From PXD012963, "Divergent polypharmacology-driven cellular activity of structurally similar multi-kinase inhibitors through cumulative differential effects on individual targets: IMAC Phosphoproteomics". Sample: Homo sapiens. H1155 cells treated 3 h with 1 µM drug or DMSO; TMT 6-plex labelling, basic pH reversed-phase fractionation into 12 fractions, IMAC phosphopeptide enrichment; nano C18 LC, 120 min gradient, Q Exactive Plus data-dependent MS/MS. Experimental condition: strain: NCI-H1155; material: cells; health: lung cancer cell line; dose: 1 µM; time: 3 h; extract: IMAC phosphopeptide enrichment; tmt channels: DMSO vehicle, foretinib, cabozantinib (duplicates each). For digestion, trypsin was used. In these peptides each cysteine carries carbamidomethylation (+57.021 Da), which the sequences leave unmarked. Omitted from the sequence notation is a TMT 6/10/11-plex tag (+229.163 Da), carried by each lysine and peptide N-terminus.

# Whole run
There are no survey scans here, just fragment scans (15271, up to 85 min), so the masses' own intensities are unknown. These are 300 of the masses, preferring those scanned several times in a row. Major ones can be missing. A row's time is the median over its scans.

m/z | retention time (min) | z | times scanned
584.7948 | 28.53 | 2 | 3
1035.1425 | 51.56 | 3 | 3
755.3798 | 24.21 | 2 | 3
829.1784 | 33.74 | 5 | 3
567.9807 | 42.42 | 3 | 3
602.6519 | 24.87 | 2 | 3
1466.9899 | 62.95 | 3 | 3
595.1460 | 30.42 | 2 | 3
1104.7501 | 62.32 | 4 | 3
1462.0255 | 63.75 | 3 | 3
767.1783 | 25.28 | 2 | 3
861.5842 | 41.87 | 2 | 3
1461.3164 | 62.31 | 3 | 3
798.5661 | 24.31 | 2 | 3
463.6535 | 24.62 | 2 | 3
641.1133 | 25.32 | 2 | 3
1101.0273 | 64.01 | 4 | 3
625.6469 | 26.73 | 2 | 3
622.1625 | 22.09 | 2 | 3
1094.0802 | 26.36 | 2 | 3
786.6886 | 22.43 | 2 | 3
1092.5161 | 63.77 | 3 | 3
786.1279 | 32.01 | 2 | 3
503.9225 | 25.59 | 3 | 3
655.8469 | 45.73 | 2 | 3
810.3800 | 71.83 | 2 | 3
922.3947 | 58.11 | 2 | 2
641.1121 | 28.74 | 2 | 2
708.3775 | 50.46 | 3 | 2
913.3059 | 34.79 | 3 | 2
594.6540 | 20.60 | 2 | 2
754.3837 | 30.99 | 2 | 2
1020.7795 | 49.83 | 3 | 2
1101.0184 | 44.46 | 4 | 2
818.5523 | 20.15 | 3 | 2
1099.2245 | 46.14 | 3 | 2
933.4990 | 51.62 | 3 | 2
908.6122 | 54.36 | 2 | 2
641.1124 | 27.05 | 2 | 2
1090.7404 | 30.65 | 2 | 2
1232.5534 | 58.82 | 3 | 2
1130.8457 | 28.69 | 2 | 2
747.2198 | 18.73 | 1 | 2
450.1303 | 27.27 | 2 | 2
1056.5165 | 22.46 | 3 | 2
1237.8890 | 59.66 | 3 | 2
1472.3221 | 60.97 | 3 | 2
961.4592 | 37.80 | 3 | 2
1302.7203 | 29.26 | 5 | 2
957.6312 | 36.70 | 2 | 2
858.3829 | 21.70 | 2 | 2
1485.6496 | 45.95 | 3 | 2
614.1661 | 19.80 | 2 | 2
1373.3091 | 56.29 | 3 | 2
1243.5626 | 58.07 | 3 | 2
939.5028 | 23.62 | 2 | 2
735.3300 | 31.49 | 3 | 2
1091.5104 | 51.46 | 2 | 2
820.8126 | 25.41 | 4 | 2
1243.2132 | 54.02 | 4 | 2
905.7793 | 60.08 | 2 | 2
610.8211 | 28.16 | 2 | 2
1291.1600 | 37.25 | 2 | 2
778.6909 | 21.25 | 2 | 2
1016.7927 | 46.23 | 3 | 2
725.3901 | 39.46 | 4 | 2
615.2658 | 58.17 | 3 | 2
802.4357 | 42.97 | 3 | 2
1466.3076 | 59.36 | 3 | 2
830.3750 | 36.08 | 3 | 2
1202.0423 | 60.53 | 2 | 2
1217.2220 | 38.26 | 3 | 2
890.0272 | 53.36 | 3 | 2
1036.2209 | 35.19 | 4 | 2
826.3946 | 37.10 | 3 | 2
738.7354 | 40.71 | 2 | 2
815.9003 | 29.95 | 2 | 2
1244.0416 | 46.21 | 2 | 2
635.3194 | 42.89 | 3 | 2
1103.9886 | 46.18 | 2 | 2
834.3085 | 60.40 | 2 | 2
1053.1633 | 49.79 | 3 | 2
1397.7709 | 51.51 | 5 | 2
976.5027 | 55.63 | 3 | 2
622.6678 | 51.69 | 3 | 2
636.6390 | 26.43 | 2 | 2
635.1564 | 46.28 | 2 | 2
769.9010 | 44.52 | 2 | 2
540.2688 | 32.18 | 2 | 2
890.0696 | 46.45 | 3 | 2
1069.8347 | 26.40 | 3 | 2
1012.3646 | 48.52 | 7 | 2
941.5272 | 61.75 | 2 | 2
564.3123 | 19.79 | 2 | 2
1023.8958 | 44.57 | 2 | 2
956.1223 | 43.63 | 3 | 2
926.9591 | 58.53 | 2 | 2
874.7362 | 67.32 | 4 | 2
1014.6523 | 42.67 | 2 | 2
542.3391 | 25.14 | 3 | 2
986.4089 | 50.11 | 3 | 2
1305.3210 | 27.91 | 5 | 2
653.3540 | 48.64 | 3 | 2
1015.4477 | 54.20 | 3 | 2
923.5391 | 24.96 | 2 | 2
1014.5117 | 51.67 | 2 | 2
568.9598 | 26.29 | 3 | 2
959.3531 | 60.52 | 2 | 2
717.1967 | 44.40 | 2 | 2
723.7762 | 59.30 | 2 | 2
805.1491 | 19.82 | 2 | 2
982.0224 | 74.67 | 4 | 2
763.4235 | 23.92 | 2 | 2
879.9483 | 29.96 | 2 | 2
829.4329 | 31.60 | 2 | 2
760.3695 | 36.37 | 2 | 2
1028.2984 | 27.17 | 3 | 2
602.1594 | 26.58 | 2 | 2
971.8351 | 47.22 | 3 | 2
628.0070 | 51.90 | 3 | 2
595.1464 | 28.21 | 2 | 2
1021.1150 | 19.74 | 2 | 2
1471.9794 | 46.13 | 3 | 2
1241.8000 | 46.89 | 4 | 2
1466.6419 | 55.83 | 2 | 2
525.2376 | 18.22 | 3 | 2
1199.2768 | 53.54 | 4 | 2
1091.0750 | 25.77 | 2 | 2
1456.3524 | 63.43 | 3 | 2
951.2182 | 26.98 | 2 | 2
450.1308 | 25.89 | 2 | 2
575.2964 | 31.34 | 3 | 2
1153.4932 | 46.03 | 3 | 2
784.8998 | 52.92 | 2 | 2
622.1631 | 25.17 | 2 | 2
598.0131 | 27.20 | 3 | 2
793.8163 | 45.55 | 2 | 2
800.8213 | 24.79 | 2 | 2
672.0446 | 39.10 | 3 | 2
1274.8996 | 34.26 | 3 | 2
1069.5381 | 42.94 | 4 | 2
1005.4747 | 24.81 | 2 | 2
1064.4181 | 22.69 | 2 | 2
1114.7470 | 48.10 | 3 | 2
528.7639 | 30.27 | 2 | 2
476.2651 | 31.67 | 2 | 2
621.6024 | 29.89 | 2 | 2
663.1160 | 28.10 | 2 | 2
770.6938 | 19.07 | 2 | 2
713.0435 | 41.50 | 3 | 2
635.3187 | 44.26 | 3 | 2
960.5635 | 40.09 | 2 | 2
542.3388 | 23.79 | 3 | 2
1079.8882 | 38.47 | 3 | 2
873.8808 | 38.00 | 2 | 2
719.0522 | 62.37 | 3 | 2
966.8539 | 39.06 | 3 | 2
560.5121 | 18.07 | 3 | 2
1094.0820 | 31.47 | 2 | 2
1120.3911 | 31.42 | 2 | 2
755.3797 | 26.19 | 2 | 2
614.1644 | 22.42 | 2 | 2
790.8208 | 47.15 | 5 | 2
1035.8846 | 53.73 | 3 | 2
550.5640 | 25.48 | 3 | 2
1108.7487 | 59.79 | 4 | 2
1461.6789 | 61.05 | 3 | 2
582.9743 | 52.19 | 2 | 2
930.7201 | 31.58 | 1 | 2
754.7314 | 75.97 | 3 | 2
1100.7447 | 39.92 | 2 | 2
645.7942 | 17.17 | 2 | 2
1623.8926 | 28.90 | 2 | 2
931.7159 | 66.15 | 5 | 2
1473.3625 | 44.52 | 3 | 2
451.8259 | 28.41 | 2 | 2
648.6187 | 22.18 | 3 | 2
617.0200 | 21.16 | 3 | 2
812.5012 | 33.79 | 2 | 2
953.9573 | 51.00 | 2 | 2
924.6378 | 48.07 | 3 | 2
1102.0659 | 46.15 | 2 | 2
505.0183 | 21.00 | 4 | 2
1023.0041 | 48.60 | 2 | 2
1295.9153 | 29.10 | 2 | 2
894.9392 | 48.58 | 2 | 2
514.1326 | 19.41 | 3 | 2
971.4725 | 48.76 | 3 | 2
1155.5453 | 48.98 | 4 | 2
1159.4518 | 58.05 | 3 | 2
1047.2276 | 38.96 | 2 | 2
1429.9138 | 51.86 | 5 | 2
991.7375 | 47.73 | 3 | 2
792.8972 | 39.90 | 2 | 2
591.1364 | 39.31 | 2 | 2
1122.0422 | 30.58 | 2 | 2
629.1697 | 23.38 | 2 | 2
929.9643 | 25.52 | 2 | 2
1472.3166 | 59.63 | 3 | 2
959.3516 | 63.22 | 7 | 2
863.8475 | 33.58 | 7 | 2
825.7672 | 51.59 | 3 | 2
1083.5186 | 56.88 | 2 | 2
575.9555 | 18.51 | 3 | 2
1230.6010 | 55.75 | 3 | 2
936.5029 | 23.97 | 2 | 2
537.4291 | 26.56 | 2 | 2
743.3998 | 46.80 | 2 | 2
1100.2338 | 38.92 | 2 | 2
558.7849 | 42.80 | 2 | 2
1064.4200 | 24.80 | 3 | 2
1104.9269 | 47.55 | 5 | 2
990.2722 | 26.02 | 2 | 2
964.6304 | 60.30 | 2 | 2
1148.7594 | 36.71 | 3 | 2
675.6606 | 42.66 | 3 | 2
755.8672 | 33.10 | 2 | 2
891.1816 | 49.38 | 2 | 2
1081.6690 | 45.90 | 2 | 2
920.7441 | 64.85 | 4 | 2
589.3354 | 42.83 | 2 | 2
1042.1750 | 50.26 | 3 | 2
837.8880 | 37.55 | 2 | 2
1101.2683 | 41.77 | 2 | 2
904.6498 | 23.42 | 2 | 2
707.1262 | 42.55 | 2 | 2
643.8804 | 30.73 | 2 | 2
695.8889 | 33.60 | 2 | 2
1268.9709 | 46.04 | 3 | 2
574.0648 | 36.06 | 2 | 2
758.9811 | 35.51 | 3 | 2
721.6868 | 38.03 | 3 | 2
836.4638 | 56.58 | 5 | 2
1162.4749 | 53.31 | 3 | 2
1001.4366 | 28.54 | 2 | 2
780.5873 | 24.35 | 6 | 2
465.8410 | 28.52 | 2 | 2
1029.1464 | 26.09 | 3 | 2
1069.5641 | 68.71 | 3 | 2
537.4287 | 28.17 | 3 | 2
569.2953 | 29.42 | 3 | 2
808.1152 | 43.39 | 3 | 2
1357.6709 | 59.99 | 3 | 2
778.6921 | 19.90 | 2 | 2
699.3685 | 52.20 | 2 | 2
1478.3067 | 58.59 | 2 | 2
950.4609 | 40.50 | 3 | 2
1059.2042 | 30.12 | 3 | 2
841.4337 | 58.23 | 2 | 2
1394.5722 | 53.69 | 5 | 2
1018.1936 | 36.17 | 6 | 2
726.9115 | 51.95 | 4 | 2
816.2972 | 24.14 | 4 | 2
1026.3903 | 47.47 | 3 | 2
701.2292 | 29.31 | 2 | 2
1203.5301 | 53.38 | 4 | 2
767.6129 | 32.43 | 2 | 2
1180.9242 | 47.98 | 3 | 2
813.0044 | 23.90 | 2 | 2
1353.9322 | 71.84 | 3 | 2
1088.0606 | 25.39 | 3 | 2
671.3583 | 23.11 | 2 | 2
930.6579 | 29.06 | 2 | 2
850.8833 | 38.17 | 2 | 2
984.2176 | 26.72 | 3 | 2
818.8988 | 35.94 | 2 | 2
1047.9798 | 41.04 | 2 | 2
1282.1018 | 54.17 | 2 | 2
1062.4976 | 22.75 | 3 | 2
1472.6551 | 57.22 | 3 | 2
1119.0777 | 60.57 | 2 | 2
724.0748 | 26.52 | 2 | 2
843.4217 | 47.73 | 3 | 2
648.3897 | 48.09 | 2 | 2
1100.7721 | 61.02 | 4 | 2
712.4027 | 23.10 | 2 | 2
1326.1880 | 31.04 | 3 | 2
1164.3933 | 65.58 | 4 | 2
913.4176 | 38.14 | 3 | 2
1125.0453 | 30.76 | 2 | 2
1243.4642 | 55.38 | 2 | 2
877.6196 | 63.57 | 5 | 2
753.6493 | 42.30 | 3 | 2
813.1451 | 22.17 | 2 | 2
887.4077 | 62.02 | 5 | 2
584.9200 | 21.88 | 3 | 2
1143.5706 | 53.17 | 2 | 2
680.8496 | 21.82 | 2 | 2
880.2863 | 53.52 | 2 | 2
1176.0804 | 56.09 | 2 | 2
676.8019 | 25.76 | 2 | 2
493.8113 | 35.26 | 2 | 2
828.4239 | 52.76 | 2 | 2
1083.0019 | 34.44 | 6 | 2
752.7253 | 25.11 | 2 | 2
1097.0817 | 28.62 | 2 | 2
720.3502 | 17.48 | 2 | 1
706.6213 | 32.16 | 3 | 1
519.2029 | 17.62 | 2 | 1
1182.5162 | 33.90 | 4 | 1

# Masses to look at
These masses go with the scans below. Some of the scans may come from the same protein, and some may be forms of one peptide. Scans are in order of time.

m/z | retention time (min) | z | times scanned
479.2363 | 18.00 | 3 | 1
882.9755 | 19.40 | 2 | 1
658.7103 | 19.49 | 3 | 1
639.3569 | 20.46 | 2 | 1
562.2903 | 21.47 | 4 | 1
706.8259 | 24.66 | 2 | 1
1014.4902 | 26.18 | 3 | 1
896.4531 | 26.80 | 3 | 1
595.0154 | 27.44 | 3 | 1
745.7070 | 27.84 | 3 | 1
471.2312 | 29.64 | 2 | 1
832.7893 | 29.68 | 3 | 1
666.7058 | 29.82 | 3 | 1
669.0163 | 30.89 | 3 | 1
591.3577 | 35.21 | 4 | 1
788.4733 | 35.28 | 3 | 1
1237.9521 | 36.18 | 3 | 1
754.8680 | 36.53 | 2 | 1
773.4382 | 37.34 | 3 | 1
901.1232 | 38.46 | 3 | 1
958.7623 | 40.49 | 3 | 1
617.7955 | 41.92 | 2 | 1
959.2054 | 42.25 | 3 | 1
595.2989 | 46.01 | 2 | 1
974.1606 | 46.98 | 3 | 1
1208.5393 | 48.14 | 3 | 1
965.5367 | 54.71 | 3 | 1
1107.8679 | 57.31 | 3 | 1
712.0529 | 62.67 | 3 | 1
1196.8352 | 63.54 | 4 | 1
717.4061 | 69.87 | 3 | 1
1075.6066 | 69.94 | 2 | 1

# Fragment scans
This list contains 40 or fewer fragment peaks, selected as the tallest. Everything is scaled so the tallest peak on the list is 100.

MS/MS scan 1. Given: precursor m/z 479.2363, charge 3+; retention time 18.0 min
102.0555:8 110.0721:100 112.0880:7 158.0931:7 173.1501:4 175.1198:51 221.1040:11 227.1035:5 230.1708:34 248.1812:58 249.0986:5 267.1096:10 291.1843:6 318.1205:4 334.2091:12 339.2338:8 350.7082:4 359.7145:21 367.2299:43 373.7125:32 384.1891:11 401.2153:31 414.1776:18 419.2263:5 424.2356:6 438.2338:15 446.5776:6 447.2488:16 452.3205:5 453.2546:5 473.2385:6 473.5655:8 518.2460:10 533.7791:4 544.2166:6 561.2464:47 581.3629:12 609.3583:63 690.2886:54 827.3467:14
Fragment ions:
| m/z | ion |
|---|---|
| 110.0721 | imm. H |
| 609.3583 | b3+ |
| 690.2886 | y5+ |
| 175.1198 | y1+ |
| 561.2464 | y4+ |
| 367.2299 | b1+ |
| 230.1708 | whole tag |
| 373.7125 | b4++ |
| 401.2153 | y3+ |
| 414.1776 | y6++ |
| 438.2338 | b5++ |
| 827.3467 | y6+ |
| 581.3629 | a3+ |
| 384.1891 | y3-NH3+ |
| 518.2460 | b6++ |
| 267.1096 | int(EH) |
| 339.2338 | a1+ |
| 102.0555 | imm. E |
| 473.5655 | prec-NH3+++ |
| 112.0880 | imm. R-NH3 |
| 158.0931 | y1-NH3+ |
| 544.2166 | y4-NH3+ |
| 473.2385 | prec-H2O+++ |
| 227.1035 | int(PE) |
| 249.0986 | int(EH-H2O) |
| 452.3205 | a2+ |
Interpretation: HLEHECPER
Confidence: 99%
Competing matches: none
From: TNF receptor-associated factor 2 (TRAF2, Q12933)

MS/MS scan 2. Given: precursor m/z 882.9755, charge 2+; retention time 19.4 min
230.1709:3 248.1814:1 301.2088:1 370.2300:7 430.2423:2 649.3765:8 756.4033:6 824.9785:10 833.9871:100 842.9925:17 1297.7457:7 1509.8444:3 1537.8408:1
Fragment ions:
| m/z | ion |
|---|---|
| 833.9871 | prec-H3PO4++ |
| 649.3765 | y11++ |
| 370.2300 | b2-H3PO4+ |
| 1297.7457 | y11+ |
| 756.4033 | y8+ |
| 230.1709 | whole tag |
| 430.2423 | y4+ |
| 301.2088 | b1+ |
Interpretation: AS(ph)PSKPASAPASR
Confidence: 90%
Competing matches: none
From: Microtubule-associated protein 4 (MAP4, P27816)

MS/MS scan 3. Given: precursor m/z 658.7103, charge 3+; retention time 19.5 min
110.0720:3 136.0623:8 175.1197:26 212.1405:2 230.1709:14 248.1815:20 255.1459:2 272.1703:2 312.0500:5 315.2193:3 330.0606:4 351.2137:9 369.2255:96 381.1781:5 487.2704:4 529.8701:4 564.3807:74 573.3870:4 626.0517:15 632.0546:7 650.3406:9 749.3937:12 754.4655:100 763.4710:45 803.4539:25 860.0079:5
Fragment ions:
| m/z | ion |
|---|---|
| 754.4655 | b8-H3PO4++ |
| 369.2255 | y3+ |
| 564.3807 | b4-H3PO4++ |
| 175.1197 | y1+ |
| 803.4539 | b8++ |
| 626.0517 | prec-H3PO4+++ |
| 230.1709 | whole tag |
| 749.3937 | y7+ |
| 351.2137 | y3-H2O+ |
| 381.1781 | int(PPAD) |
| 529.8701 | b3++ |
| 272.1703 | y2+ |
| 255.1459 | y2-NH3+ |
Interpretation: KNKS(ph)PPADPPR
Confidence: 90%
Competing matches: none
From: Mitotic checkpoint serine/threonine-protein kinase BUB1 beta (BUB1B, O60566)

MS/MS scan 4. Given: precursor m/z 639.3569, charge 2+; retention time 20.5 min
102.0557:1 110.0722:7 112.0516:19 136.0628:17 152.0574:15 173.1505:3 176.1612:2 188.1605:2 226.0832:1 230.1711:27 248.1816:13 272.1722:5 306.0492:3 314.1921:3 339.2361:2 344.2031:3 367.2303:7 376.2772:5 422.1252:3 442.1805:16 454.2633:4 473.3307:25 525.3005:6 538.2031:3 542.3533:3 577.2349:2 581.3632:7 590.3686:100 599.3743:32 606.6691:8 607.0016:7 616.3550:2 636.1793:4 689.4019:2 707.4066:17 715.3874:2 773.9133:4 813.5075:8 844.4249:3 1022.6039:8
Fragment ions:
| m/z | ion |
|---|---|
| 590.3686 | prec-H3PO4++ |
| 230.1711 | whole tag |
| 473.3307 | y2+ |
| 707.4066 | b5-H3PO4+ |
| 813.5075 | y6-H3PO4+ |
| 110.0722 | imm. H |
| 367.2303 | b1+ |
| 525.3005 | b3+ |
| 376.2772 | y1+ |
| 454.2633 | b2+ |
| 542.3533 | y3-H3PO4+ |
| 339.2361 | a1+ |
Interpretation: HSAIS(ph)PK
Confidence: 99%
Competing matches: none
From: Zinc finger CCCH domain-containing protein 8 (ZC3H8, Q8N5P1)

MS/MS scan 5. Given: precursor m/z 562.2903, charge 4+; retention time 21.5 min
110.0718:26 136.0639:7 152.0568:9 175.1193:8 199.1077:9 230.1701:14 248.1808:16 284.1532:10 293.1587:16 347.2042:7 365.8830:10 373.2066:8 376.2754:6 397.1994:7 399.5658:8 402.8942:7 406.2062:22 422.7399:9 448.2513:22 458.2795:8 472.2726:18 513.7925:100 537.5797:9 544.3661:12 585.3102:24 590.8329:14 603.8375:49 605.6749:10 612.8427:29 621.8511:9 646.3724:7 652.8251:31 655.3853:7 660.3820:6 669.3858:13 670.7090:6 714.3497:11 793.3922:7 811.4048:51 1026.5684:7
Fragment ions:
| m/z | ion |
|---|---|
| 513.7925 | b7-H3PO4++ |
| 811.4048 | y7+ |
| 652.8251 | b9-H2O++ |
| 612.8427 | b9-H3PO4++ |
| 110.0718 | imm. H |
| 585.3102 | y5+ |
| 406.2062 | y7++ |
| 448.2513 | y4+ |
| 472.2726 | b6++ |
| 293.1587 | y5++ |
| 230.1701 | whole tag |
| 669.3858 | b10-H3PO4++ |
| 714.3497 | y6+ |
| 284.1532 | y5-H2O++ |
| 422.7399 | b5++ |
| 199.1077 | int(PT) |
| 373.2066 | b4++ |
| 175.1193 | y1+ |
| 397.1994 | y7-H2O++ |
| 793.3922 | y7-H2O+ |
| 1026.5684 | b7-H3PO4+ |
| 347.2042 | y3+ |
Interpretation: TREEVVT(ph)PTLPEHTATR
Confidence: 98%
Competing matches: none
From: Isoform 3 of NTF2-related export protein 2 (NXT2, Q9NPJ8-3)

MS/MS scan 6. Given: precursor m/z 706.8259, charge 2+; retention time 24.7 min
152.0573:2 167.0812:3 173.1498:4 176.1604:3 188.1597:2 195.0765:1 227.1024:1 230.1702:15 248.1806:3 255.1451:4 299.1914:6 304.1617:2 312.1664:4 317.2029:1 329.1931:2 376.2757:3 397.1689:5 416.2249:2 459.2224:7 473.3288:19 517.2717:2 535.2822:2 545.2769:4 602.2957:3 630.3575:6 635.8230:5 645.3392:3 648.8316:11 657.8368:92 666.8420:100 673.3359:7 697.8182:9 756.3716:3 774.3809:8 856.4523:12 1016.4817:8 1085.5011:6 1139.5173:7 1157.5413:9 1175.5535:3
Fragment ions:
| m/z | ion |
|---|---|
| 657.8368 | prec-H3PO4++ |
| 230.1702 | whole tag |
| 856.4523 | y8+ |
| 697.8182 | prec-H2O++ |
| 1016.4817 | y9+ |
| 459.2224 | b2-H3PO4+ |
| 630.3575 | y6+ |
| 397.1689 | b1+ |
| 255.1451 | y2-NH3+ |
| 312.1664 | y3-NH3+ |
| 517.2717 | y5+ |
| 416.2249 | y4+ |
| 329.1931 | y3+ |
Interpretation: S(ph)CPELTSGPR
Confidence: 99%
Competing matches: none
From: Chromatin assembly factor 1 subunit A (CHAF1A, Q13111)

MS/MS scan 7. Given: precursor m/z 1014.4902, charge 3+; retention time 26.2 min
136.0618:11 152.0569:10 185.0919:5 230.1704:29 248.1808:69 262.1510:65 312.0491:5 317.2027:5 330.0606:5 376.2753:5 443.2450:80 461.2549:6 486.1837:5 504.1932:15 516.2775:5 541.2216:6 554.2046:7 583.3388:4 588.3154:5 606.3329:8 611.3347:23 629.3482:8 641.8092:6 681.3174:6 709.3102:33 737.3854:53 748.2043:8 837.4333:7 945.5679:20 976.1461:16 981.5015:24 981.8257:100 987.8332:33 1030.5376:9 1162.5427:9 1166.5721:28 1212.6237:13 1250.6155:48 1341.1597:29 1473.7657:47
Fragment ions: none made
Interpretation: unknown

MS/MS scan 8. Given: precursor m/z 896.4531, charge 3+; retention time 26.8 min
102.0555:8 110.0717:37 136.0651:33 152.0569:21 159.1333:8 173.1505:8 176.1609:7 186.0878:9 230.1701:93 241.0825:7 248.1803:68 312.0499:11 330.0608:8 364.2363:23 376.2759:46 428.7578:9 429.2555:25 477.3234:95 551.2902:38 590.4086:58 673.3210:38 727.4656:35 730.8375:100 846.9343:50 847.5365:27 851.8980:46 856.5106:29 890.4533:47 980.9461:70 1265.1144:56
Fragment ions:
| m/z | ion |
|---|---|
| 730.8375 | b11++ |
| 477.3234 | y2+ |
| 230.1701 | whole tag |
| 980.9461 | b15++ |
| 590.4086 | y3+ |
| 890.4533 | prec-H2O+++ |
| 851.8980 | b13++ |
| 376.2759 | y1+ |
| 551.2902 | b8++ |
| 673.3210 | b10++ |
| 110.0717 | imm. H |
| 727.4656 | y4+ |
| 856.5106 | y5+ |
| 429.2555 | b6++ |
| 364.2363 | y4++ |
| 428.7578 | y5++ |
| 102.0555 | imm. E |
Interpretation: VASRVDEDEDDLEEEHITK
Confidence: 99%
Competing matches: none
From: ATP-dependent DNA helicase DDX11 (DDX11, Q96FC9)

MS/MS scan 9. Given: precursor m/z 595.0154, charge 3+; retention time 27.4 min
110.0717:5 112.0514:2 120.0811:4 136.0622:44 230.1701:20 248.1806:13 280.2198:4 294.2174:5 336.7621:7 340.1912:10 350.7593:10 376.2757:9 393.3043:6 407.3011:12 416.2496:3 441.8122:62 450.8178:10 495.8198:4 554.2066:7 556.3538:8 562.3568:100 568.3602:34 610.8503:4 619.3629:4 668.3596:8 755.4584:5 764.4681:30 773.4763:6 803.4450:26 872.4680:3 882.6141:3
Fragment ions:
| m/z | ion |
|---|---|
| 562.3568 | prec-H3PO4+++ |
| 441.8122 | b4-H3PO4++ |
| 803.4450 | y5+ |
| 230.1701 | whole tag |
| 407.3011 | b3++ |
| 350.7593 | b2++ |
| 376.2757 | y1+ |
| 294.2174 | b1++ |
| 619.3629 | y3+ |
| 872.4680 | y6-H3PO4+ |
| 882.6141 | b4-H3PO4+ |
Interpretation: KLLS(ph)PSNEK
Confidence: 99%
Competing matches: none
From: Ubiquitin carboxyl-terminal hydrolase 10 (USP10, Q14694)

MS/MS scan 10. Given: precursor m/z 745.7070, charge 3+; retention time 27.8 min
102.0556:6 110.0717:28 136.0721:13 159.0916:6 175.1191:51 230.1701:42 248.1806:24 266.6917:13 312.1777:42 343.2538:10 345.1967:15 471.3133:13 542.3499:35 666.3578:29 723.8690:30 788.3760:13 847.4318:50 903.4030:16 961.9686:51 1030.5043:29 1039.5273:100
Fragment ions:
| m/z | ion |
|---|---|
| 175.1191 | y1+ |
| 961.9686 | b13++ |
| 312.1777 | y2+ |
| 230.1701 | whole tag |
| 723.8690 | y11++ |
| 666.3578 | y10++ |
| 1030.5043 | b14++ |
| 110.0717 | imm. H |
| 903.4030 | b5+ |
| 345.1967 | b1+ |
| 788.3760 | b4+ |
| 102.0556 | imm. E |
| 159.0916 | imm. W |
Interpretation: DQWEDRIQVWHAEHR with an M+1 precursor
Confidence: 90%
Competing matches: none
From: Ezrin (EZR, P15311)

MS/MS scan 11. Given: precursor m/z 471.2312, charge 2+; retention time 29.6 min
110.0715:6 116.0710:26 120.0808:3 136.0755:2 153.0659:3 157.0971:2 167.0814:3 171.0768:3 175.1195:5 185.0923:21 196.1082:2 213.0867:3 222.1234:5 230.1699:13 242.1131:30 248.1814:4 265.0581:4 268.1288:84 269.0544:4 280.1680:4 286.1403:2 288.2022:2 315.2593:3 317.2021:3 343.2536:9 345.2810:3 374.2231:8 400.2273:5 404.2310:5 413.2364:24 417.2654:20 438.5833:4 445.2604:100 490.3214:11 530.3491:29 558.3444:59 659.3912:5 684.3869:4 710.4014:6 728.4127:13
Fragment ions:
| m/z | ion |
|---|---|
| 445.2604 | b3+ |
| 558.3444 | b4+ |
| 530.3491 | a4+ |
| 116.0710 | y1+ |
| 185.0923 | y2-H3PO4+ |
| 417.2654 | a3+ |
| 230.1699 | whole tag |
| 728.4127 | b6-H3PO4+ |
| 374.2231 | b2+ |
| 659.3912 | b5+ |
| 265.0581 | y2-H2O+ |
| 269.0544 | int(TS(ph)) |
| 317.2021 | b1+ |
| 286.1403 | y3-H3PO4+ |
Interpretation: SGAITS(ph)P
Confidence: 99%
Competing matches: none
From: Protein FAM76A (FAM76A, Q8TAV0)

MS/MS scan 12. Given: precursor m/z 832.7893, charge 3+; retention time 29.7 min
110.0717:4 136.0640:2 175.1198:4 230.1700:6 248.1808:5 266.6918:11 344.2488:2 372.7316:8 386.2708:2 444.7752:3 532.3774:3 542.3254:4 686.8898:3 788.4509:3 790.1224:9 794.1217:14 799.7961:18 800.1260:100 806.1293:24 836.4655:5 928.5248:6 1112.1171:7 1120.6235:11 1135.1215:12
Fragment ions:
| m/z | ion |
|---|---|
| 800.1260 | prec-H3PO4+++ 13C |
| 799.7961 | prec-H3PO4+++ |
| 266.6918 | y2++ |
| 230.1700 | whole tag |
| 928.5248 | y14++ |
| 836.4655 | y12++ |
| 542.3254 | b3-H3PO4+ |
| 175.1198 | y1+ |
| 686.8898 | y9++ |
| 444.7752 | y5++ |
| 532.3774 | y2+ |
| 386.2708 | b1+ |
Interpretation: RSS(ph)AIGIENIQEVQEKR with an M+1 precursor
Confidence: 60%
Competing matches: RS(ph)SAIGIENIQEVQEKR with an M+1 precursor (confidence 30%)
From: Rap1 GTPase-activating protein 1 (RAP1GAP, P47736)

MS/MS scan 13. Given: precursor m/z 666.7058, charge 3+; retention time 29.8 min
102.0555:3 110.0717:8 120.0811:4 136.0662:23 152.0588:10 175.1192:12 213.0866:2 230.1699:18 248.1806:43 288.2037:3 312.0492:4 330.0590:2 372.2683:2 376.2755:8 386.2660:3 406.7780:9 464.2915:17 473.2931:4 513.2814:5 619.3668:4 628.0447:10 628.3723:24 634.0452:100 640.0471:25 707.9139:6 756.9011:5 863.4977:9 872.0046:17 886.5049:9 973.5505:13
Fragment ions:
| m/z | ion |
|---|---|
| 634.0452 | prec-H3PO4+++ |
| 230.1699 | whole tag |
| 464.2915 | b4-H3PO4++ |
| 973.5505 | y9+ |
| 175.1192 | y1+ |
| 406.7780 | b3-H3PO4++ |
| 707.9139 | b9-H3PO4++ |
| 513.2814 | b4++ |
| 756.9011 | b9++ |
| 288.2037 | y2+ |
| 372.2683 | b2++ |
Interpretation: RKS(ph)DSGVMLPTLR
Confidence: 99%
Competing matches: none
From: DENN domain-containing protein 5B (DENND5B, Q6ZUT9)

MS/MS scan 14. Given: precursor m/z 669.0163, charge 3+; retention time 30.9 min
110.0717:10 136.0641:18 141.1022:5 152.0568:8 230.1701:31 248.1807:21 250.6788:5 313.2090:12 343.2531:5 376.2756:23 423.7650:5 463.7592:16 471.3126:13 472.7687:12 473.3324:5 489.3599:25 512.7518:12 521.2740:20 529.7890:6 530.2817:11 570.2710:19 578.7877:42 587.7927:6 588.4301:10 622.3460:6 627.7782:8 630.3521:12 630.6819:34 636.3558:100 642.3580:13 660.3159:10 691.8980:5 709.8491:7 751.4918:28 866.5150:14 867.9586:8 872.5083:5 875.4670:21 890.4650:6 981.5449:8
Fragment ions:
| m/z | ion |
|---|---|
| 636.3558 | prec-H3PO4+++ |
| 578.7877 | b7-H3PO4++ |
| 230.1701 | whole tag |
| 751.4918 | y4+ |
| 489.3599 | y2+ |
| 376.2756 | y1+ |
| 521.2740 | b6-H3PO4++ |
| 570.2710 | b6++ |
| 463.7592 | b5-H3PO4++ |
| 866.5150 | y5+ |
| 313.2090 | b3-H3PO4++ |
| 512.7518 | b5++ |
| 660.3159 | b8-H3PO4++ |
| 588.4301 | y3+ |
| 627.7782 | b7++ |
| 981.5449 | y6+ |
| 709.8491 | b9-H3PO4++ |
Interpretation: RRT(ph)WDDDYVLK
Confidence: 99%
Competing matches: none
From: E3 ubiquitin-protein ligase HECTD1 (HECTD1, Q9ULT8)

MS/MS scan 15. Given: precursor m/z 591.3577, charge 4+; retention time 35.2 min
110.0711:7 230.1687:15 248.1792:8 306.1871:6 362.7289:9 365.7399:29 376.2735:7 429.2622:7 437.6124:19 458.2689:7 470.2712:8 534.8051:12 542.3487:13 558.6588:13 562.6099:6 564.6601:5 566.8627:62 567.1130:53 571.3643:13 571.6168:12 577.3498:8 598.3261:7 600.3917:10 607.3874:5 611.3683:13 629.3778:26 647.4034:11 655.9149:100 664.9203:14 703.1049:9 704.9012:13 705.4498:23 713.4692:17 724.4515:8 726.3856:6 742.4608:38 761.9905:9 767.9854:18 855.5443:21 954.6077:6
Fragment ions:
| m/z | ion |
|---|---|
| 655.9149 | y8-H3PO4++ |
| 566.8627 | prec-H3PO4++++ |
| 567.1130 | prec-H3PO4++++ 13C |
| 742.4608 | b6+ |
| 365.7399 | y4++ |
| 629.3778 | b5+ |
| 705.4498 | y9-H3PO4++ |
| 855.5443 | b7+ |
| 767.9854 | b12-H3PO4++ |
| 230.1687 | whole tag |
| 611.3683 | b5-H2O+ |
| 542.3487 | b4+ |
| 704.9012 | y8++ |
| 761.9905 | y10-H3PO4++ |
| 470.2712 | y8+++ |
| 724.4515 | b6-H2O+ |
| 429.2622 | b3+ |
| 376.2735 | y1+ |
| 954.6077 | b8+ |
| 607.3874 | y7-H3PO4++ |
Interpretation: AAGISLIVPGKS(ph)PTRK
Confidence: 98%
Competing matches: none
From: Rap1 GTPase-activating protein 1 (RAP1GAP, P47736)

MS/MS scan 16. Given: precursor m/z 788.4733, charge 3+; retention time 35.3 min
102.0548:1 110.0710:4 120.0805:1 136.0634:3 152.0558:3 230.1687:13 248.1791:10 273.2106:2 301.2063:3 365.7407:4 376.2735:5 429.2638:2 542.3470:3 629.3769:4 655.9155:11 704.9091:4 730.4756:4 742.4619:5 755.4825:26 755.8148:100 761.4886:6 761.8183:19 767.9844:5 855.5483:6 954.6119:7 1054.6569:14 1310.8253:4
Fragment ions:
| m/z | ion |
|---|---|
| 755.8148 | prec-H3PO4+++ 13C |
| 755.4825 | prec-H3PO4+++ |
| 230.1687 | whole tag |
| 655.9155 | y8-H3PO4++ |
| 954.6119 | b8+ |
| 855.5483 | b7+ |
| 742.4619 | b6+ |
| 767.9844 | b12-H3PO4++ |
| 376.2735 | y1+ |
| 704.9091 | y8++ |
| 1310.8253 | y8-H3PO4+ |
| 629.3769 | b5+ |
| 730.4756 | y4+ |
| 365.7407 | y4++ |
| 301.2063 | b1+ |
| 542.3470 | b4+ |
| 429.2638 | b3+ |
| 273.2106 | a1+ |
Interpretation: AAGISLIVPGKS(ph)PTRK with an M+1 precursor
Confidence: 99%
Competing matches: none
From: Rap1 GTPase-activating protein 1 (RAP1GAP, P47736)

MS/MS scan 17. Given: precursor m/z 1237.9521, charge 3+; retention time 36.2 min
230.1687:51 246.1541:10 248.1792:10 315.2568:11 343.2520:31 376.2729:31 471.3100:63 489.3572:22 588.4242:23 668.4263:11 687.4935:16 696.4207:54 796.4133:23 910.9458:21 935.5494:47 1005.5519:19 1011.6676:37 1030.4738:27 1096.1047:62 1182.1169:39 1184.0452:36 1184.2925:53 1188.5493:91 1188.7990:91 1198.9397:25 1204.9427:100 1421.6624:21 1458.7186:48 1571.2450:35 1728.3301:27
Fragment ions:
| m/z | ion |
|---|---|
| 471.3100 | b2+ |
| 1096.1047 | y15-H3PO4++ |
| 696.4207 | b4+ |
| 230.1687 | whole tag |
| 1458.7186 | y22-H3PO4++ |
| 935.5494 | y12++ |
| 1182.1169 | y17-H3PO4++ |
| 1011.6676 | y7+ |
| 376.2729 | y1+ |
| 343.2520 | b1+ |
| 588.4242 | y3+ |
| 489.3572 | y2+ |
| 1421.6624 | b11+ |
| 1005.5519 | b7+ |
| 687.4935 | y4+ |
| 315.2568 | a1+ |
| 668.4263 | a4+ |
Interpretation: IQPQPPDEDGDHS(ph)DKEDEQPQVVVLK with an M+2 precursor
Confidence: 90%
Competing matches: none
From: Uncharacterized protein KIAA1143 (KIAA1143, Q96AT1)

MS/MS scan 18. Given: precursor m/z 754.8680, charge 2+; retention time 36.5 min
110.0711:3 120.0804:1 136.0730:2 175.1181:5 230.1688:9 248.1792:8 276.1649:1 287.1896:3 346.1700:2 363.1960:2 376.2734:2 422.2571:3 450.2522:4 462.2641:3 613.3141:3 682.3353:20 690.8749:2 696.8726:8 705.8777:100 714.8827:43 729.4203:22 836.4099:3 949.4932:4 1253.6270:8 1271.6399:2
Fragment ions:
| m/z | ion |
|---|---|
| 705.8777 | prec-H3PO4++ |
| 729.4203 | y7+ |
| 682.3353 | b4-H3PO4+ |
| 230.1688 | whole tag |
| 175.1181 | y1+ |
| 450.2522 | b2+ |
| 949.4932 | b7-H3PO4+ |
| 836.4099 | b6-H3PO4+ |
| 613.3141 | b3+ |
| 287.1896 | b1+ |
| 422.2571 | a2+ |
| 462.2641 | y4+ |
| 136.0730 | imm. Y |
| 363.1960 | y3+ |
| 346.1700 | y3-NH3+ |
| 276.1649 | y2+ |
Interpretation: GYYS(ph)PGIVSTR
Confidence: 99%
Competing matches: none
From: General transcription factor 3C polypeptide 1 (GTF3C1, Q12789)

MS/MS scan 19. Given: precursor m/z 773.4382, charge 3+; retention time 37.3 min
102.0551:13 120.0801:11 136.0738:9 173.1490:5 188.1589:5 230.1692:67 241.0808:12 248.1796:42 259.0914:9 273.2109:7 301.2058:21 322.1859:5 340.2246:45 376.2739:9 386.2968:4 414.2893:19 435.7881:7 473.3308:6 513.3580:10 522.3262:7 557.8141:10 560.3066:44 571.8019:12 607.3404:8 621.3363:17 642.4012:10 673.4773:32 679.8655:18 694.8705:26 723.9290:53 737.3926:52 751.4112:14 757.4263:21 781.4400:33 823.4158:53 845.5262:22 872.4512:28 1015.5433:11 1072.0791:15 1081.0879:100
Fragment ions:
| m/z | ion |
|---|---|
| 230.1692 | whole tag |
| 723.9290 | y9++ |
| 823.4158 | b11++ |
| 737.3926 | b9++ |
| 781.4400 | y10++ |
| 673.4773 | y4+ |
| 872.4512 | b6+ |
| 845.5262 | y6+ |
| 301.2058 | b1+ |
| 757.4263 | b5+ |
| 414.2893 | b2+ |
| 102.0551 | imm. E |
| 513.3580 | b3+ |
| 642.4012 | b4+ |
| 273.2109 | a1+ |
| 386.2968 | a2+ |
Interpretation: AIVEDDEKDGDKIAI
Confidence: 99%
Competing matches: none
From: Protein phosphatase 1 regulatory subunit 17 (PPP1R17, O96001)

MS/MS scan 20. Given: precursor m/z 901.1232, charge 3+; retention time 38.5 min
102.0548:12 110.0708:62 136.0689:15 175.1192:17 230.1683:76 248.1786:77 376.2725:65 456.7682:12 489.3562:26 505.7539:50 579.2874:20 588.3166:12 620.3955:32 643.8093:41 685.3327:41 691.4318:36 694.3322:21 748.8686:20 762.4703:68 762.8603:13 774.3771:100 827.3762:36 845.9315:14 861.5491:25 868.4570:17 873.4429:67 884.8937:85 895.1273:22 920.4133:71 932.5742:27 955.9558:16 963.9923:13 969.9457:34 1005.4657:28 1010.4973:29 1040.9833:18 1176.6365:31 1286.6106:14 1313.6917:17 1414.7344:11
Fragment ions:
| m/z | ion |
|---|---|
| 774.3771 | b6+ |
| 884.8937 | b14++ |
| 230.1683 | whole tag |
| 920.4133 | b15++ |
| 762.4703 | y5+ |
| 873.4429 | b7+ |
| 376.2725 | y1+ |
| 110.0708 | imm. H |
| 505.7539 | b8++ |
| 685.3327 | b11-H2O++ |
| 643.8093 | b10++ |
| 827.3762 | b13++ |
| 691.4318 | y4+ |
| 969.9457 | b16++ |
| 620.3955 | y3+ |
| 1176.6365 | y9+ |
| 1010.4973 | b8+ |
| 1005.4657 | b17++ |
| 932.5742 | y7+ |
| 489.3562 | y2+ |
| 694.3322 | b11++ |
| 579.2874 | b9++ |
| 1040.9833 | b18++ |
| 1313.6917 | y10+ |
| 1286.6106 | b10+ |
| 845.9315 | y13++ |
| 963.9923 | y15++ |
| 762.8603 | b12++ |
| 588.3166 | b4+ |
| 102.0548 | imm. E |
| 1414.7344 | y11+ |
Interpretation: ATGEADVHFETHEDAVAAMLK with an M+1 precursor
Confidence: 99%
Competing matches: none
From: G-rich sequence factor 1 (GRSF1, Q12849)

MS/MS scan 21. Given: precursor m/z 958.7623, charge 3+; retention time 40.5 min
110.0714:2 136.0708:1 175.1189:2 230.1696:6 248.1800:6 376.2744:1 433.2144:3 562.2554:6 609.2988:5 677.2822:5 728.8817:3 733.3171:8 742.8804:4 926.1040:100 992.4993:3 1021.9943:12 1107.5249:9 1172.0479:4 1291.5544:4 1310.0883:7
Fragment ions:
| m/z | ion |
|---|---|
| 1021.9943 | y21-H3PO4++ |
| 1107.5249 | b20-H3PO4++ |
| 733.3171 | b5+ |
| 562.2554 | y6+ |
| 230.1696 | whole tag |
| 609.2988 | b10++ |
| 677.2822 | y7+ |
| 742.8804 | b13++ |
| 1172.0479 | b21-H3PO4++ |
| 1291.5544 | y13-H3PO4+ |
| 433.2144 | y5+ |
| 992.4993 | b18-H3PO4++ |
| 175.1189 | y1+ |
Interpretation: DSEGDSLGARPGLPYGLS(ph)DDESGGGR with an M+1 precursor
Confidence: 90%
Competing matches: none
From: Zinc finger protein 513 (ZNF513, Q8N8E2)

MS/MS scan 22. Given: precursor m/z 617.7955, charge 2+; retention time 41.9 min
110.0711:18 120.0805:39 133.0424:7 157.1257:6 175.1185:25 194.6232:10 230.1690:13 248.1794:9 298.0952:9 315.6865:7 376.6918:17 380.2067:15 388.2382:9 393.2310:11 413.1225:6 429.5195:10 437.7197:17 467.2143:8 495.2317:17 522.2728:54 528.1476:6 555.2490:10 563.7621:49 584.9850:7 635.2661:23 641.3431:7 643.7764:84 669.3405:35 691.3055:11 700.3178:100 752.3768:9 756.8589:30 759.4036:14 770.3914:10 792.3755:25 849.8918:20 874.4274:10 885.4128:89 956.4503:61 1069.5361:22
Fragment ions: none made
Interpretation: no peptide assigned

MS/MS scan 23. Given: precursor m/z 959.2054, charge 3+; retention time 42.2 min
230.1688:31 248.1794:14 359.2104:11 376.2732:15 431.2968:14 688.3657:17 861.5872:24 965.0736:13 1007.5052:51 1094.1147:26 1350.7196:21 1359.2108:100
Fragment ions:
| m/z | ion |
|---|---|
| 1007.5052 | b15++ |
| 230.1688 | whole tag |
| 1094.1147 | y14++ |
| 861.5872 | y3+ |
| 688.3657 | b4+ |
| 376.2732 | y1+ |
| 431.2968 | y3++ |
| 965.0736 | y12++ |
| 359.2104 | b1+ |
Interpretation: ELTDEEAERLQLEIDQKK with an M+1 precursor
Confidence: 90%
Competing matches: none
From: Nuclear migration protein nudC (NUDC, Q9Y266)

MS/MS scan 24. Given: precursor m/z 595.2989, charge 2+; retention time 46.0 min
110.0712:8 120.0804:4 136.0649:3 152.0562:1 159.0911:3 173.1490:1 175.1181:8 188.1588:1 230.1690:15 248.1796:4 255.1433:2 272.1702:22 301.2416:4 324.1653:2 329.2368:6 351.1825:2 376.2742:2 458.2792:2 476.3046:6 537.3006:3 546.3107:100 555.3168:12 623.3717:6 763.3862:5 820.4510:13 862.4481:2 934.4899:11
Fragment ions:
| m/z | ion |
|---|---|
| 546.3107 | prec-H3PO4++ |
| 272.1702 | y2+ |
| 230.1690 | whole tag |
| 820.4510 | b5-H3PO4+ |
| 175.1181 | y1+ |
| 329.2368 | b1+ |
| 476.3046 | b2+ |
| 623.3717 | b3+ |
| 763.3862 | y6-H3PO4+ |
| 301.2416 | a1+ |
| 120.0804 | imm. F |
| 255.1433 | y2-NH3+ |
Interpretation: VFFQS(ph)PR
Confidence: 99%
Competing matches: none
From: Protein phosphatase 1 regulatory subunit 14C (PPP1R14C, Q8TAE6)

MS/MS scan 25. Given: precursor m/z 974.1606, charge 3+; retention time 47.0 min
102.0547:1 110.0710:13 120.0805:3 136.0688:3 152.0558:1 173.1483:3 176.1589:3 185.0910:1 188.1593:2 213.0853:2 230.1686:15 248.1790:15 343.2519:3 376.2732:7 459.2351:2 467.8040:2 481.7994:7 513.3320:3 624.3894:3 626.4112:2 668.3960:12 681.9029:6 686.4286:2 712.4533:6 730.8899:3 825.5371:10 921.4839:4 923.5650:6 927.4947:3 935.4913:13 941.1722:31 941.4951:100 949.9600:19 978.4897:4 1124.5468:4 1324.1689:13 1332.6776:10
Fragment ions:
| m/z | ion |
|---|---|
| 941.1722 | prec-H3PO4+++ |
| 949.9600 | b15-H3PO4++ |
| 230.1686 | whole tag |
| 110.0710 | imm. H |
| 376.2732 | y1+ |
| 681.9029 | y10-H3PO4++ |
| 513.3320 | y2+ |
| 343.2519 | b1+ |
| 730.8899 | y10++ |
| 624.3894 | y9-H3PO4++ |
| 686.4286 | b4+ |
| 626.4112 | y3+ |
| 102.0547 | imm. E |
Interpretation: LTLEGLEEDDDDRVS(ph)PTVLHK with an M+1 precursor
Confidence: 85%
Competing matches: none
From: Glycerophosphocholine phosphodiesterase GPCPD1 (GPCPD1, Q9NPB8)

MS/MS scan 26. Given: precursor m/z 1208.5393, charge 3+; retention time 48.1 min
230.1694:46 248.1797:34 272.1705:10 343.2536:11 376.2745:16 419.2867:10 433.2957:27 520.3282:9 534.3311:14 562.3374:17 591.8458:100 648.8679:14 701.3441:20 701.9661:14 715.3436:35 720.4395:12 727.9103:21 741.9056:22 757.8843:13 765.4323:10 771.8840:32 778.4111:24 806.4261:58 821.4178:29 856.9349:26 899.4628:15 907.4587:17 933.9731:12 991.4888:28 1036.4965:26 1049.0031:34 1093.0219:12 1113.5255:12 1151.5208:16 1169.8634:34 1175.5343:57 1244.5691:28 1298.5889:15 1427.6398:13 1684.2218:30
Fragment ions:
| m/z | ion |
|---|---|
| 591.8458 | b6++ |
| 806.4261 | b10++ |
| 230.1694 | whole tag |
| 1049.0031 | b14-H3PO4++ |
| 991.4888 | b13-H3PO4++ |
| 1244.5691 | b17-H3PO4++ |
| 433.2957 | y2+ |
| 1036.4965 | y7+ |
| 778.4111 | y5+ |
| 741.9056 | b9++ |
| 907.4587 | y6+ |
| 562.3374 | y3+ |
| 1151.5208 | y8+ |
| 376.2745 | y1+ |
| 899.4628 | b11++ |
| 1298.5889 | y9+ |
| 648.8679 | b8++ |
| 534.3311 | b5++ |
| 1427.6398 | y10+ |
| 933.9731 | b12-H3PO4++ |
| 1113.5255 | b15-H3PO4++ |
| 343.2536 | b1+ |
| 419.2867 | b3++ |
Interpretation: LHKTEDGGWEWS(ph)DDEFDEESEEGK with an M+2 precursor
Confidence: 99%
Competing matches: none
From: Serine/threonine-protein kinase OSR1 (OXSR1, O95747)

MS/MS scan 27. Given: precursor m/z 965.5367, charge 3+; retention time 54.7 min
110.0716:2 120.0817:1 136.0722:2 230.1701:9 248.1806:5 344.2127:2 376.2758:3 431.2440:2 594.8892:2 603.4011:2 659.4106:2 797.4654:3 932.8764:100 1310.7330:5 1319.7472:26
Fragment ions:
| m/z | ion |
|---|---|
| 230.1701 | whole tag |
| 376.2758 | y1+ |
| 797.4654 | y9++ |
| 431.2440 | b2+ |
| 594.8892 | y6++ |
| 344.2127 | b1+ |
| 603.4011 | y3+ |
| 659.4106 | y7++ |
| 120.0817 | imm. F |
Interpretation: NSPTFKS(ph)FEEKVENLK with an M+1 precursor
Confidence: 60%
Competing matches: NSPT(ph)FKSFEEKVENLK with an M+1 precursor (confidence 25%); NS(ph)PTFKSFEEKVENLK with an M+1 precursor (confidence 5%)
From: Tumor protein D52 (TPD52, P55327)

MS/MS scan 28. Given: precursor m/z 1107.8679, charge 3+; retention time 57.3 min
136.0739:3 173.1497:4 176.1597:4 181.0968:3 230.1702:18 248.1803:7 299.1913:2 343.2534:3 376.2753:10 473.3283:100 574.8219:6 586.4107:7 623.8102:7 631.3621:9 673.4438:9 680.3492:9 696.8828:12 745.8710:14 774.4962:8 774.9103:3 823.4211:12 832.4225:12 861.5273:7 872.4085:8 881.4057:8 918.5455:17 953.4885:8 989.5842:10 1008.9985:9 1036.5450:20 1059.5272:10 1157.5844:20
Fragment ions:
| m/z | ion |
|---|---|
| 473.3283 | y2+ |
| 230.1702 | whole tag |
| 918.5455 | y7+ |
| 745.8710 | b8++ |
| 696.8828 | b8-H3PO4++ |
| 823.4211 | y14-H3PO4++ |
| 989.5842 | y8+ |
| 376.2753 | y1+ |
| 673.4438 | y4+ |
| 631.3621 | b7-H3PO4++ |
| 680.3492 | b7++ |
| 872.4085 | y14++ |
| 881.4057 | b11-H3PO4++ |
| 774.4962 | y5+ |
| 861.5273 | y6+ |
| 623.8102 | b6++ |
| 586.4107 | y3+ |
| 574.8219 | b6-H3PO4++ |
Interpretation: S(ph)FSKEELMSS(ph)DLEETAGSTSIPK with an M+1 precursor
Confidence: 50%
Competing matches: S(ph)FSKEELMS(ph)SDLEETAGSTSIPK with an M+1 precursor (confidence 30%); SFS(ph)KEELMSS(ph)DLEETAGSTSIPK with an M+1 precursor (confidence 10%); SFS(ph)KEELMS(ph)SDLEETAGSTSIPK with an M+1 precursor (confidence 5%)
From: Nucleolar protein 56 (NOP56, O00567)

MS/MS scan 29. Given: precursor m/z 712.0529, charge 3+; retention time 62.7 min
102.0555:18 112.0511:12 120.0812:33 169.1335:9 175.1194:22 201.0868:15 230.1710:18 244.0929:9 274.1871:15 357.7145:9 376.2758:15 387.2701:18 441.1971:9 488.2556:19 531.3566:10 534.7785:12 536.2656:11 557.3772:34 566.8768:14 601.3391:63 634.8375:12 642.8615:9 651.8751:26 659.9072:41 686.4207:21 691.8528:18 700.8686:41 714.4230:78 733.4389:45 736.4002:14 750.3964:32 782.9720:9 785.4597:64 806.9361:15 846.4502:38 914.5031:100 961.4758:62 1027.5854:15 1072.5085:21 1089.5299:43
Fragment ions:
| m/z | ion |
|---|---|
| 914.5031 | b6+ |
| 714.4230 | b4+ |
| 785.4597 | b5+ |
| 601.3391 | b3+ |
| 1089.5299 | y10-NH3+ |
| 175.1194 | y1+ |
| 230.1710 | whole tag |
| 102.0555 | imm. E |
| 1027.5854 | b7+ |
Interpretation: LEEIAELVASSLPS(ph)PLR with an M+1 precursor
Confidence: 45%
Competing matches: LEEIAELVAS(ph)SLPSPLR with an M+1 precursor (confidence 20%); LEEIAELVASS(ph)LPSPLR with an M+1 precursor (confidence 15%)
From: Serine/threonine-protein phosphatase 4 regulatory subunit 3A (PPP4R3A, Q6IN85), if the peptide is right

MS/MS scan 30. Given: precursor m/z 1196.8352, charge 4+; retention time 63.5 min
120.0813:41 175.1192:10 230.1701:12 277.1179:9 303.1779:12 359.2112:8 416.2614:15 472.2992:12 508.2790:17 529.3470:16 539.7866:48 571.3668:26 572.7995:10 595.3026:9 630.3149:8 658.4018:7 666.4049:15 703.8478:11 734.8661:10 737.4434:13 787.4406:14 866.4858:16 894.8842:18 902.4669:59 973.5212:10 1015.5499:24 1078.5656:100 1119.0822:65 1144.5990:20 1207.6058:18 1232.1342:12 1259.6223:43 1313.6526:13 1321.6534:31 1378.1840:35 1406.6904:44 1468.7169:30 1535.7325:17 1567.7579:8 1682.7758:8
Fragment ions:
| m/z | ion |
|---|---|
| 1078.5656 | y9+ |
| 902.4669 | b6+ |
| 539.7866 | y9++ |
| 1406.6904 | b10+ |
| 1259.6223 | b9+ |
| 120.0813 | imm. F |
| 1321.6534 | y11+ |
| 1468.7169 | y12+ |
| 571.3668 | b3+ |
| 1015.5499 | b7+ |
| 1144.5990 | b8+ |
| 1207.6058 | y10+ |
| 1535.7325 | b11+ |
| 529.3470 | y4+ |
| 866.4858 | y7+ |
| 416.2614 | y3+ |
| 666.4049 | y5+ |
| 787.4406 | b5+ |
| 737.4434 | y6+ |
| 230.1701 | whole tag |
| 303.1779 | y2+ |
| 472.2992 | b2+ |
| 734.8661 | y12++ |
| 175.1192 | y1+ |
| 973.5212 | int(PKPEYE) |
| 277.1179 | int(FE) |
| 595.3026 | y10-H2O++ |
| 359.2112 | b1+ |
| 658.4018 | b4+ |
Interpretation: EIVSEDIEDFEFTPKPEYEGPFCVFNEPDEAHLIQR
Confidence: 99%
Competing matches: none
From: DNA polymerase epsilon catalytic subunit A (POLE, Q07864)

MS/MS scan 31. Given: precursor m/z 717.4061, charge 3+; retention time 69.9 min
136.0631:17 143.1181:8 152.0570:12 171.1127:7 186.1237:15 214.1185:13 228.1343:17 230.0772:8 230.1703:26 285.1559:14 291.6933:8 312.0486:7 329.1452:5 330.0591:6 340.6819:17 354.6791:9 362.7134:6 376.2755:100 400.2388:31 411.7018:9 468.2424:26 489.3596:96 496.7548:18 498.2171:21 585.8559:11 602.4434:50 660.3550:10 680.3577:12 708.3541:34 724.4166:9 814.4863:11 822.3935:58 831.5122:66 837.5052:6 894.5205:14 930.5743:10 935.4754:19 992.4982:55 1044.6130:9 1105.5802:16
Fragment ions:
| m/z | ion |
|---|---|
| 376.2755 | y1+ |
| 489.3596 | y2+ |
| 831.5122 | y5+ |
| 822.3935 | b5+ |
| 992.4982 | b7+ |
| 602.4434 | y3+ |
| 708.3541 | b4+ |
| 400.2388 | b2-H3PO4+ |
| 230.1703 | whole tag |
| 498.2171 | b2+ |
| 935.4754 | b6+ |
| 228.1343 | int(IN) |
| 1105.5802 | b8+ |
| 186.1237 | int(NV-CO) |
| 285.1559 | int(NLG) |
| 894.5205 | b7-H3PO4+ |
| 214.1185 | int(NV) |
| 680.3577 | a4+ |
| 814.4863 | y5-NH3+ |
| 930.5743 | y6+ |
| 1044.6130 | y7+ |
| 724.4166 | b5-H3PO4+ |
| 230.0772 | int(ND) |
| 143.1181 | int(LG-CO) |
| 171.1127 | int(LG) |
| 837.5052 | b6-H3PO4+ |
| 329.1452 | int(VND) |
Interpretation: TS(ph)PINLGLNVNDLLK with an M+1 precursor
Confidence: 90%
Competing matches: T(ph)SPINLGLNVNDLLK with an M+1 precursor (confidence 10%)
From: Protein Tob1 (TOB1, P50616)

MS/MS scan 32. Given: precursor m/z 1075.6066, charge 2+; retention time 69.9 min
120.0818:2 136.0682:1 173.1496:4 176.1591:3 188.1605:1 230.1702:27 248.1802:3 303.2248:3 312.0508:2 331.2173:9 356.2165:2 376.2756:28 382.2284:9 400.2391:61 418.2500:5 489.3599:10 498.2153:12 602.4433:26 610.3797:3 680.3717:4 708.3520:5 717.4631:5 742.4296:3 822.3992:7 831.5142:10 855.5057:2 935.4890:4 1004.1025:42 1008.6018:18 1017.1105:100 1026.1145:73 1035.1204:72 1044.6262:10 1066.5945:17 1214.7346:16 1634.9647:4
Fragment ions:
| m/z | ion |
|---|---|
| 1026.1145 | prec-H3PO4++ |
| 400.2391 | b2-H3PO4+ |
| 376.2756 | y1+ |
| 230.1702 | whole tag |
| 602.4433 | y3+ |
| 1066.5945 | prec-NH3++ |
| 1214.7346 | y9+ |
| 498.2153 | b2+ |
| 1044.6262 | y7+ |
| 489.3599 | y2+ |
| 831.5142 | y5+ |
| 331.2173 | b1+ |
| 822.3992 | b5+ |
| 717.4631 | y4+ |
| 708.3520 | b4+ |
| 935.4890 | b6+ |
| 1634.9647 | y13-NH3+ |
| 610.3797 | b4-H3PO4+ |
| 303.2248 | a1+ |
Interpretation: TS(ph)PINLGLNVNDLLK with an M+1 precursor
Confidence: 99%
Competing matches: none
From: Protein Tob1 (TOB1, P50616)

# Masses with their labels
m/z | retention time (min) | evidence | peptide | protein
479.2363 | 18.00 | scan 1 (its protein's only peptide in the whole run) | HLEHECPER | TRAF2 (rests on one peptide)
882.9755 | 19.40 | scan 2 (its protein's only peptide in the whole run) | AS(ph)PSKPASAPASR | MAP4 (rests on one peptide)
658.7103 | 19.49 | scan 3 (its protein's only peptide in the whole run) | KNKS(ph)PPADPPR | BUB1B (rests on one peptide)
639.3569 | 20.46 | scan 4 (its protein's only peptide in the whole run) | HSAIS(ph)PK | ZC3H8 (rests on one peptide)
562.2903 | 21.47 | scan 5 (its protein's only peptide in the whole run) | TREEVVT(ph)PTLPEHTATR | NXT2 (rests on one peptide)
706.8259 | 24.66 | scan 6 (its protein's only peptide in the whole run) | S(ph)CPELTSGPR | CHAF1A (rests on one peptide)
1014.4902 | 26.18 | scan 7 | unknown | -
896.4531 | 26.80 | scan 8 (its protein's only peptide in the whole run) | VASRVDEDEDDLEEEHITK | DDX11 (rests on one peptide)
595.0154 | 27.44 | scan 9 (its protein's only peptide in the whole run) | KLLS(ph)PSNEK | USP10 (rests on one peptide)
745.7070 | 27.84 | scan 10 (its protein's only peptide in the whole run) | DQWEDRIQVWHAEHR with an M+1 precursor | EZR (rests on one peptide)
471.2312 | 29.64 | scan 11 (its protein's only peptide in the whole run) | SGAITS(ph)P | FAM76A (rests on one peptide)
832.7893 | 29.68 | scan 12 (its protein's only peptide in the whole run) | RSS(ph)AIGIENIQEVQEKR with an M+1 precursor (site uncertain) | RAP1GAP (rests on one peptide)
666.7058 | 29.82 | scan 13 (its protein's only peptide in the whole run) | RKS(ph)DSGVMLPTLR | DENND5B (rests on one peptide)
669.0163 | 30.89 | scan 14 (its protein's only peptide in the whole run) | RRT(ph)WDDDYVLK | HECTD1 (rests on one peptide)
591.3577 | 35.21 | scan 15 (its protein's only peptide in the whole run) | AAGISLIVPGKS(ph)PTRK | RAP1GAP (rests on one peptide)
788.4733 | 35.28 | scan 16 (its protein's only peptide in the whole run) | AAGISLIVPGKS(ph)PTRK with an M+1 precursor | RAP1GAP (rests on one peptide)
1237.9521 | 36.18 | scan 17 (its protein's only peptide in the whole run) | IQPQPPDEDGDHS(ph)DKEDEQPQVVVLK with an M+2 precursor | KIAA1143 (rests on one peptide)
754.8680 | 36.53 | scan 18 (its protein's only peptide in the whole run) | GYYS(ph)PGIVSTR | GTF3C1 (rests on one peptide)
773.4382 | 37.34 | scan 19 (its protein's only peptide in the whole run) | AIVEDDEKDGDKIAI | PPP1R17 (rests on one peptide)
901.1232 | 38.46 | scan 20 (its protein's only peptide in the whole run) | ATGEADVHFETHEDAVAAMLK with an M+1 precursor | GRSF1 (rests on one peptide)
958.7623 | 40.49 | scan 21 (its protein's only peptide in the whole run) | DSEGDSLGARPGLPYGLS(ph)DDESGGGR with an M+1 precursor | ZNF513 (rests on one peptide)
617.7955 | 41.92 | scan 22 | unknown | -
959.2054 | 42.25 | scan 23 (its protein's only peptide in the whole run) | ELTDEEAERLQLEIDQKK with an M+1 precursor | NUDC (rests on one peptide)
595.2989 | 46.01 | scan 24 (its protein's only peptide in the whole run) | VFFQS(ph)PR | PPP1R14C (rests on one peptide)
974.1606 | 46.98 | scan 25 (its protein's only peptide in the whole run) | LTLEGLEEDDDDRVS(ph)PTVLHK with an M+1 precursor | GPCPD1 (rests on one peptide)
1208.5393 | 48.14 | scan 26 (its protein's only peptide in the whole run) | LHKTEDGGWEWS(ph)DDEFDEESEEGK with an M+2 precursor | OXSR1 (rests on one peptide)
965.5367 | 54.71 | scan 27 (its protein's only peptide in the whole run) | NSPTFKS(ph)FEEKVENLK with an M+1 precursor (site uncertain) | TPD52 (rests on one peptide)
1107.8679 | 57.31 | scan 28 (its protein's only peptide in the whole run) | S(ph)FSKEELMSS(ph)DLEETAGSTSIPK with an M+1 precursor (site uncertain) | NOP56 (rests on one peptide)
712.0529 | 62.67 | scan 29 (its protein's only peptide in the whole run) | LEEIAELVASSLPS(ph)PLR with an M+1 precursor (only a guess) | PPP4R3A, if the peptide is right (rests on one peptide)
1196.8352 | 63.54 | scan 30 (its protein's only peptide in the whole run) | EIVSEDIEDFEFTPKPEYEGPFCVFNEPDEAHLIQR | POLE (rests on one peptide)
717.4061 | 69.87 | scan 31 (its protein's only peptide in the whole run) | TS(ph)PINLGLNVNDLLK with an M+1 precursor (site uncertain) | TOB1 (rests on one peptide)
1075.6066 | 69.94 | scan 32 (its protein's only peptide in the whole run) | TS(ph)PINLGLNVNDLLK with an M+1 precursor | TOB1 (rests on one peptide)

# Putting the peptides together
- Scans 12, 15 and 16: 2 peptides of Rap1 GTPase-activating protein 1 (RAP1GAP, P47736). These scans cover residues 473-488 and 497-513 of its 663 residues.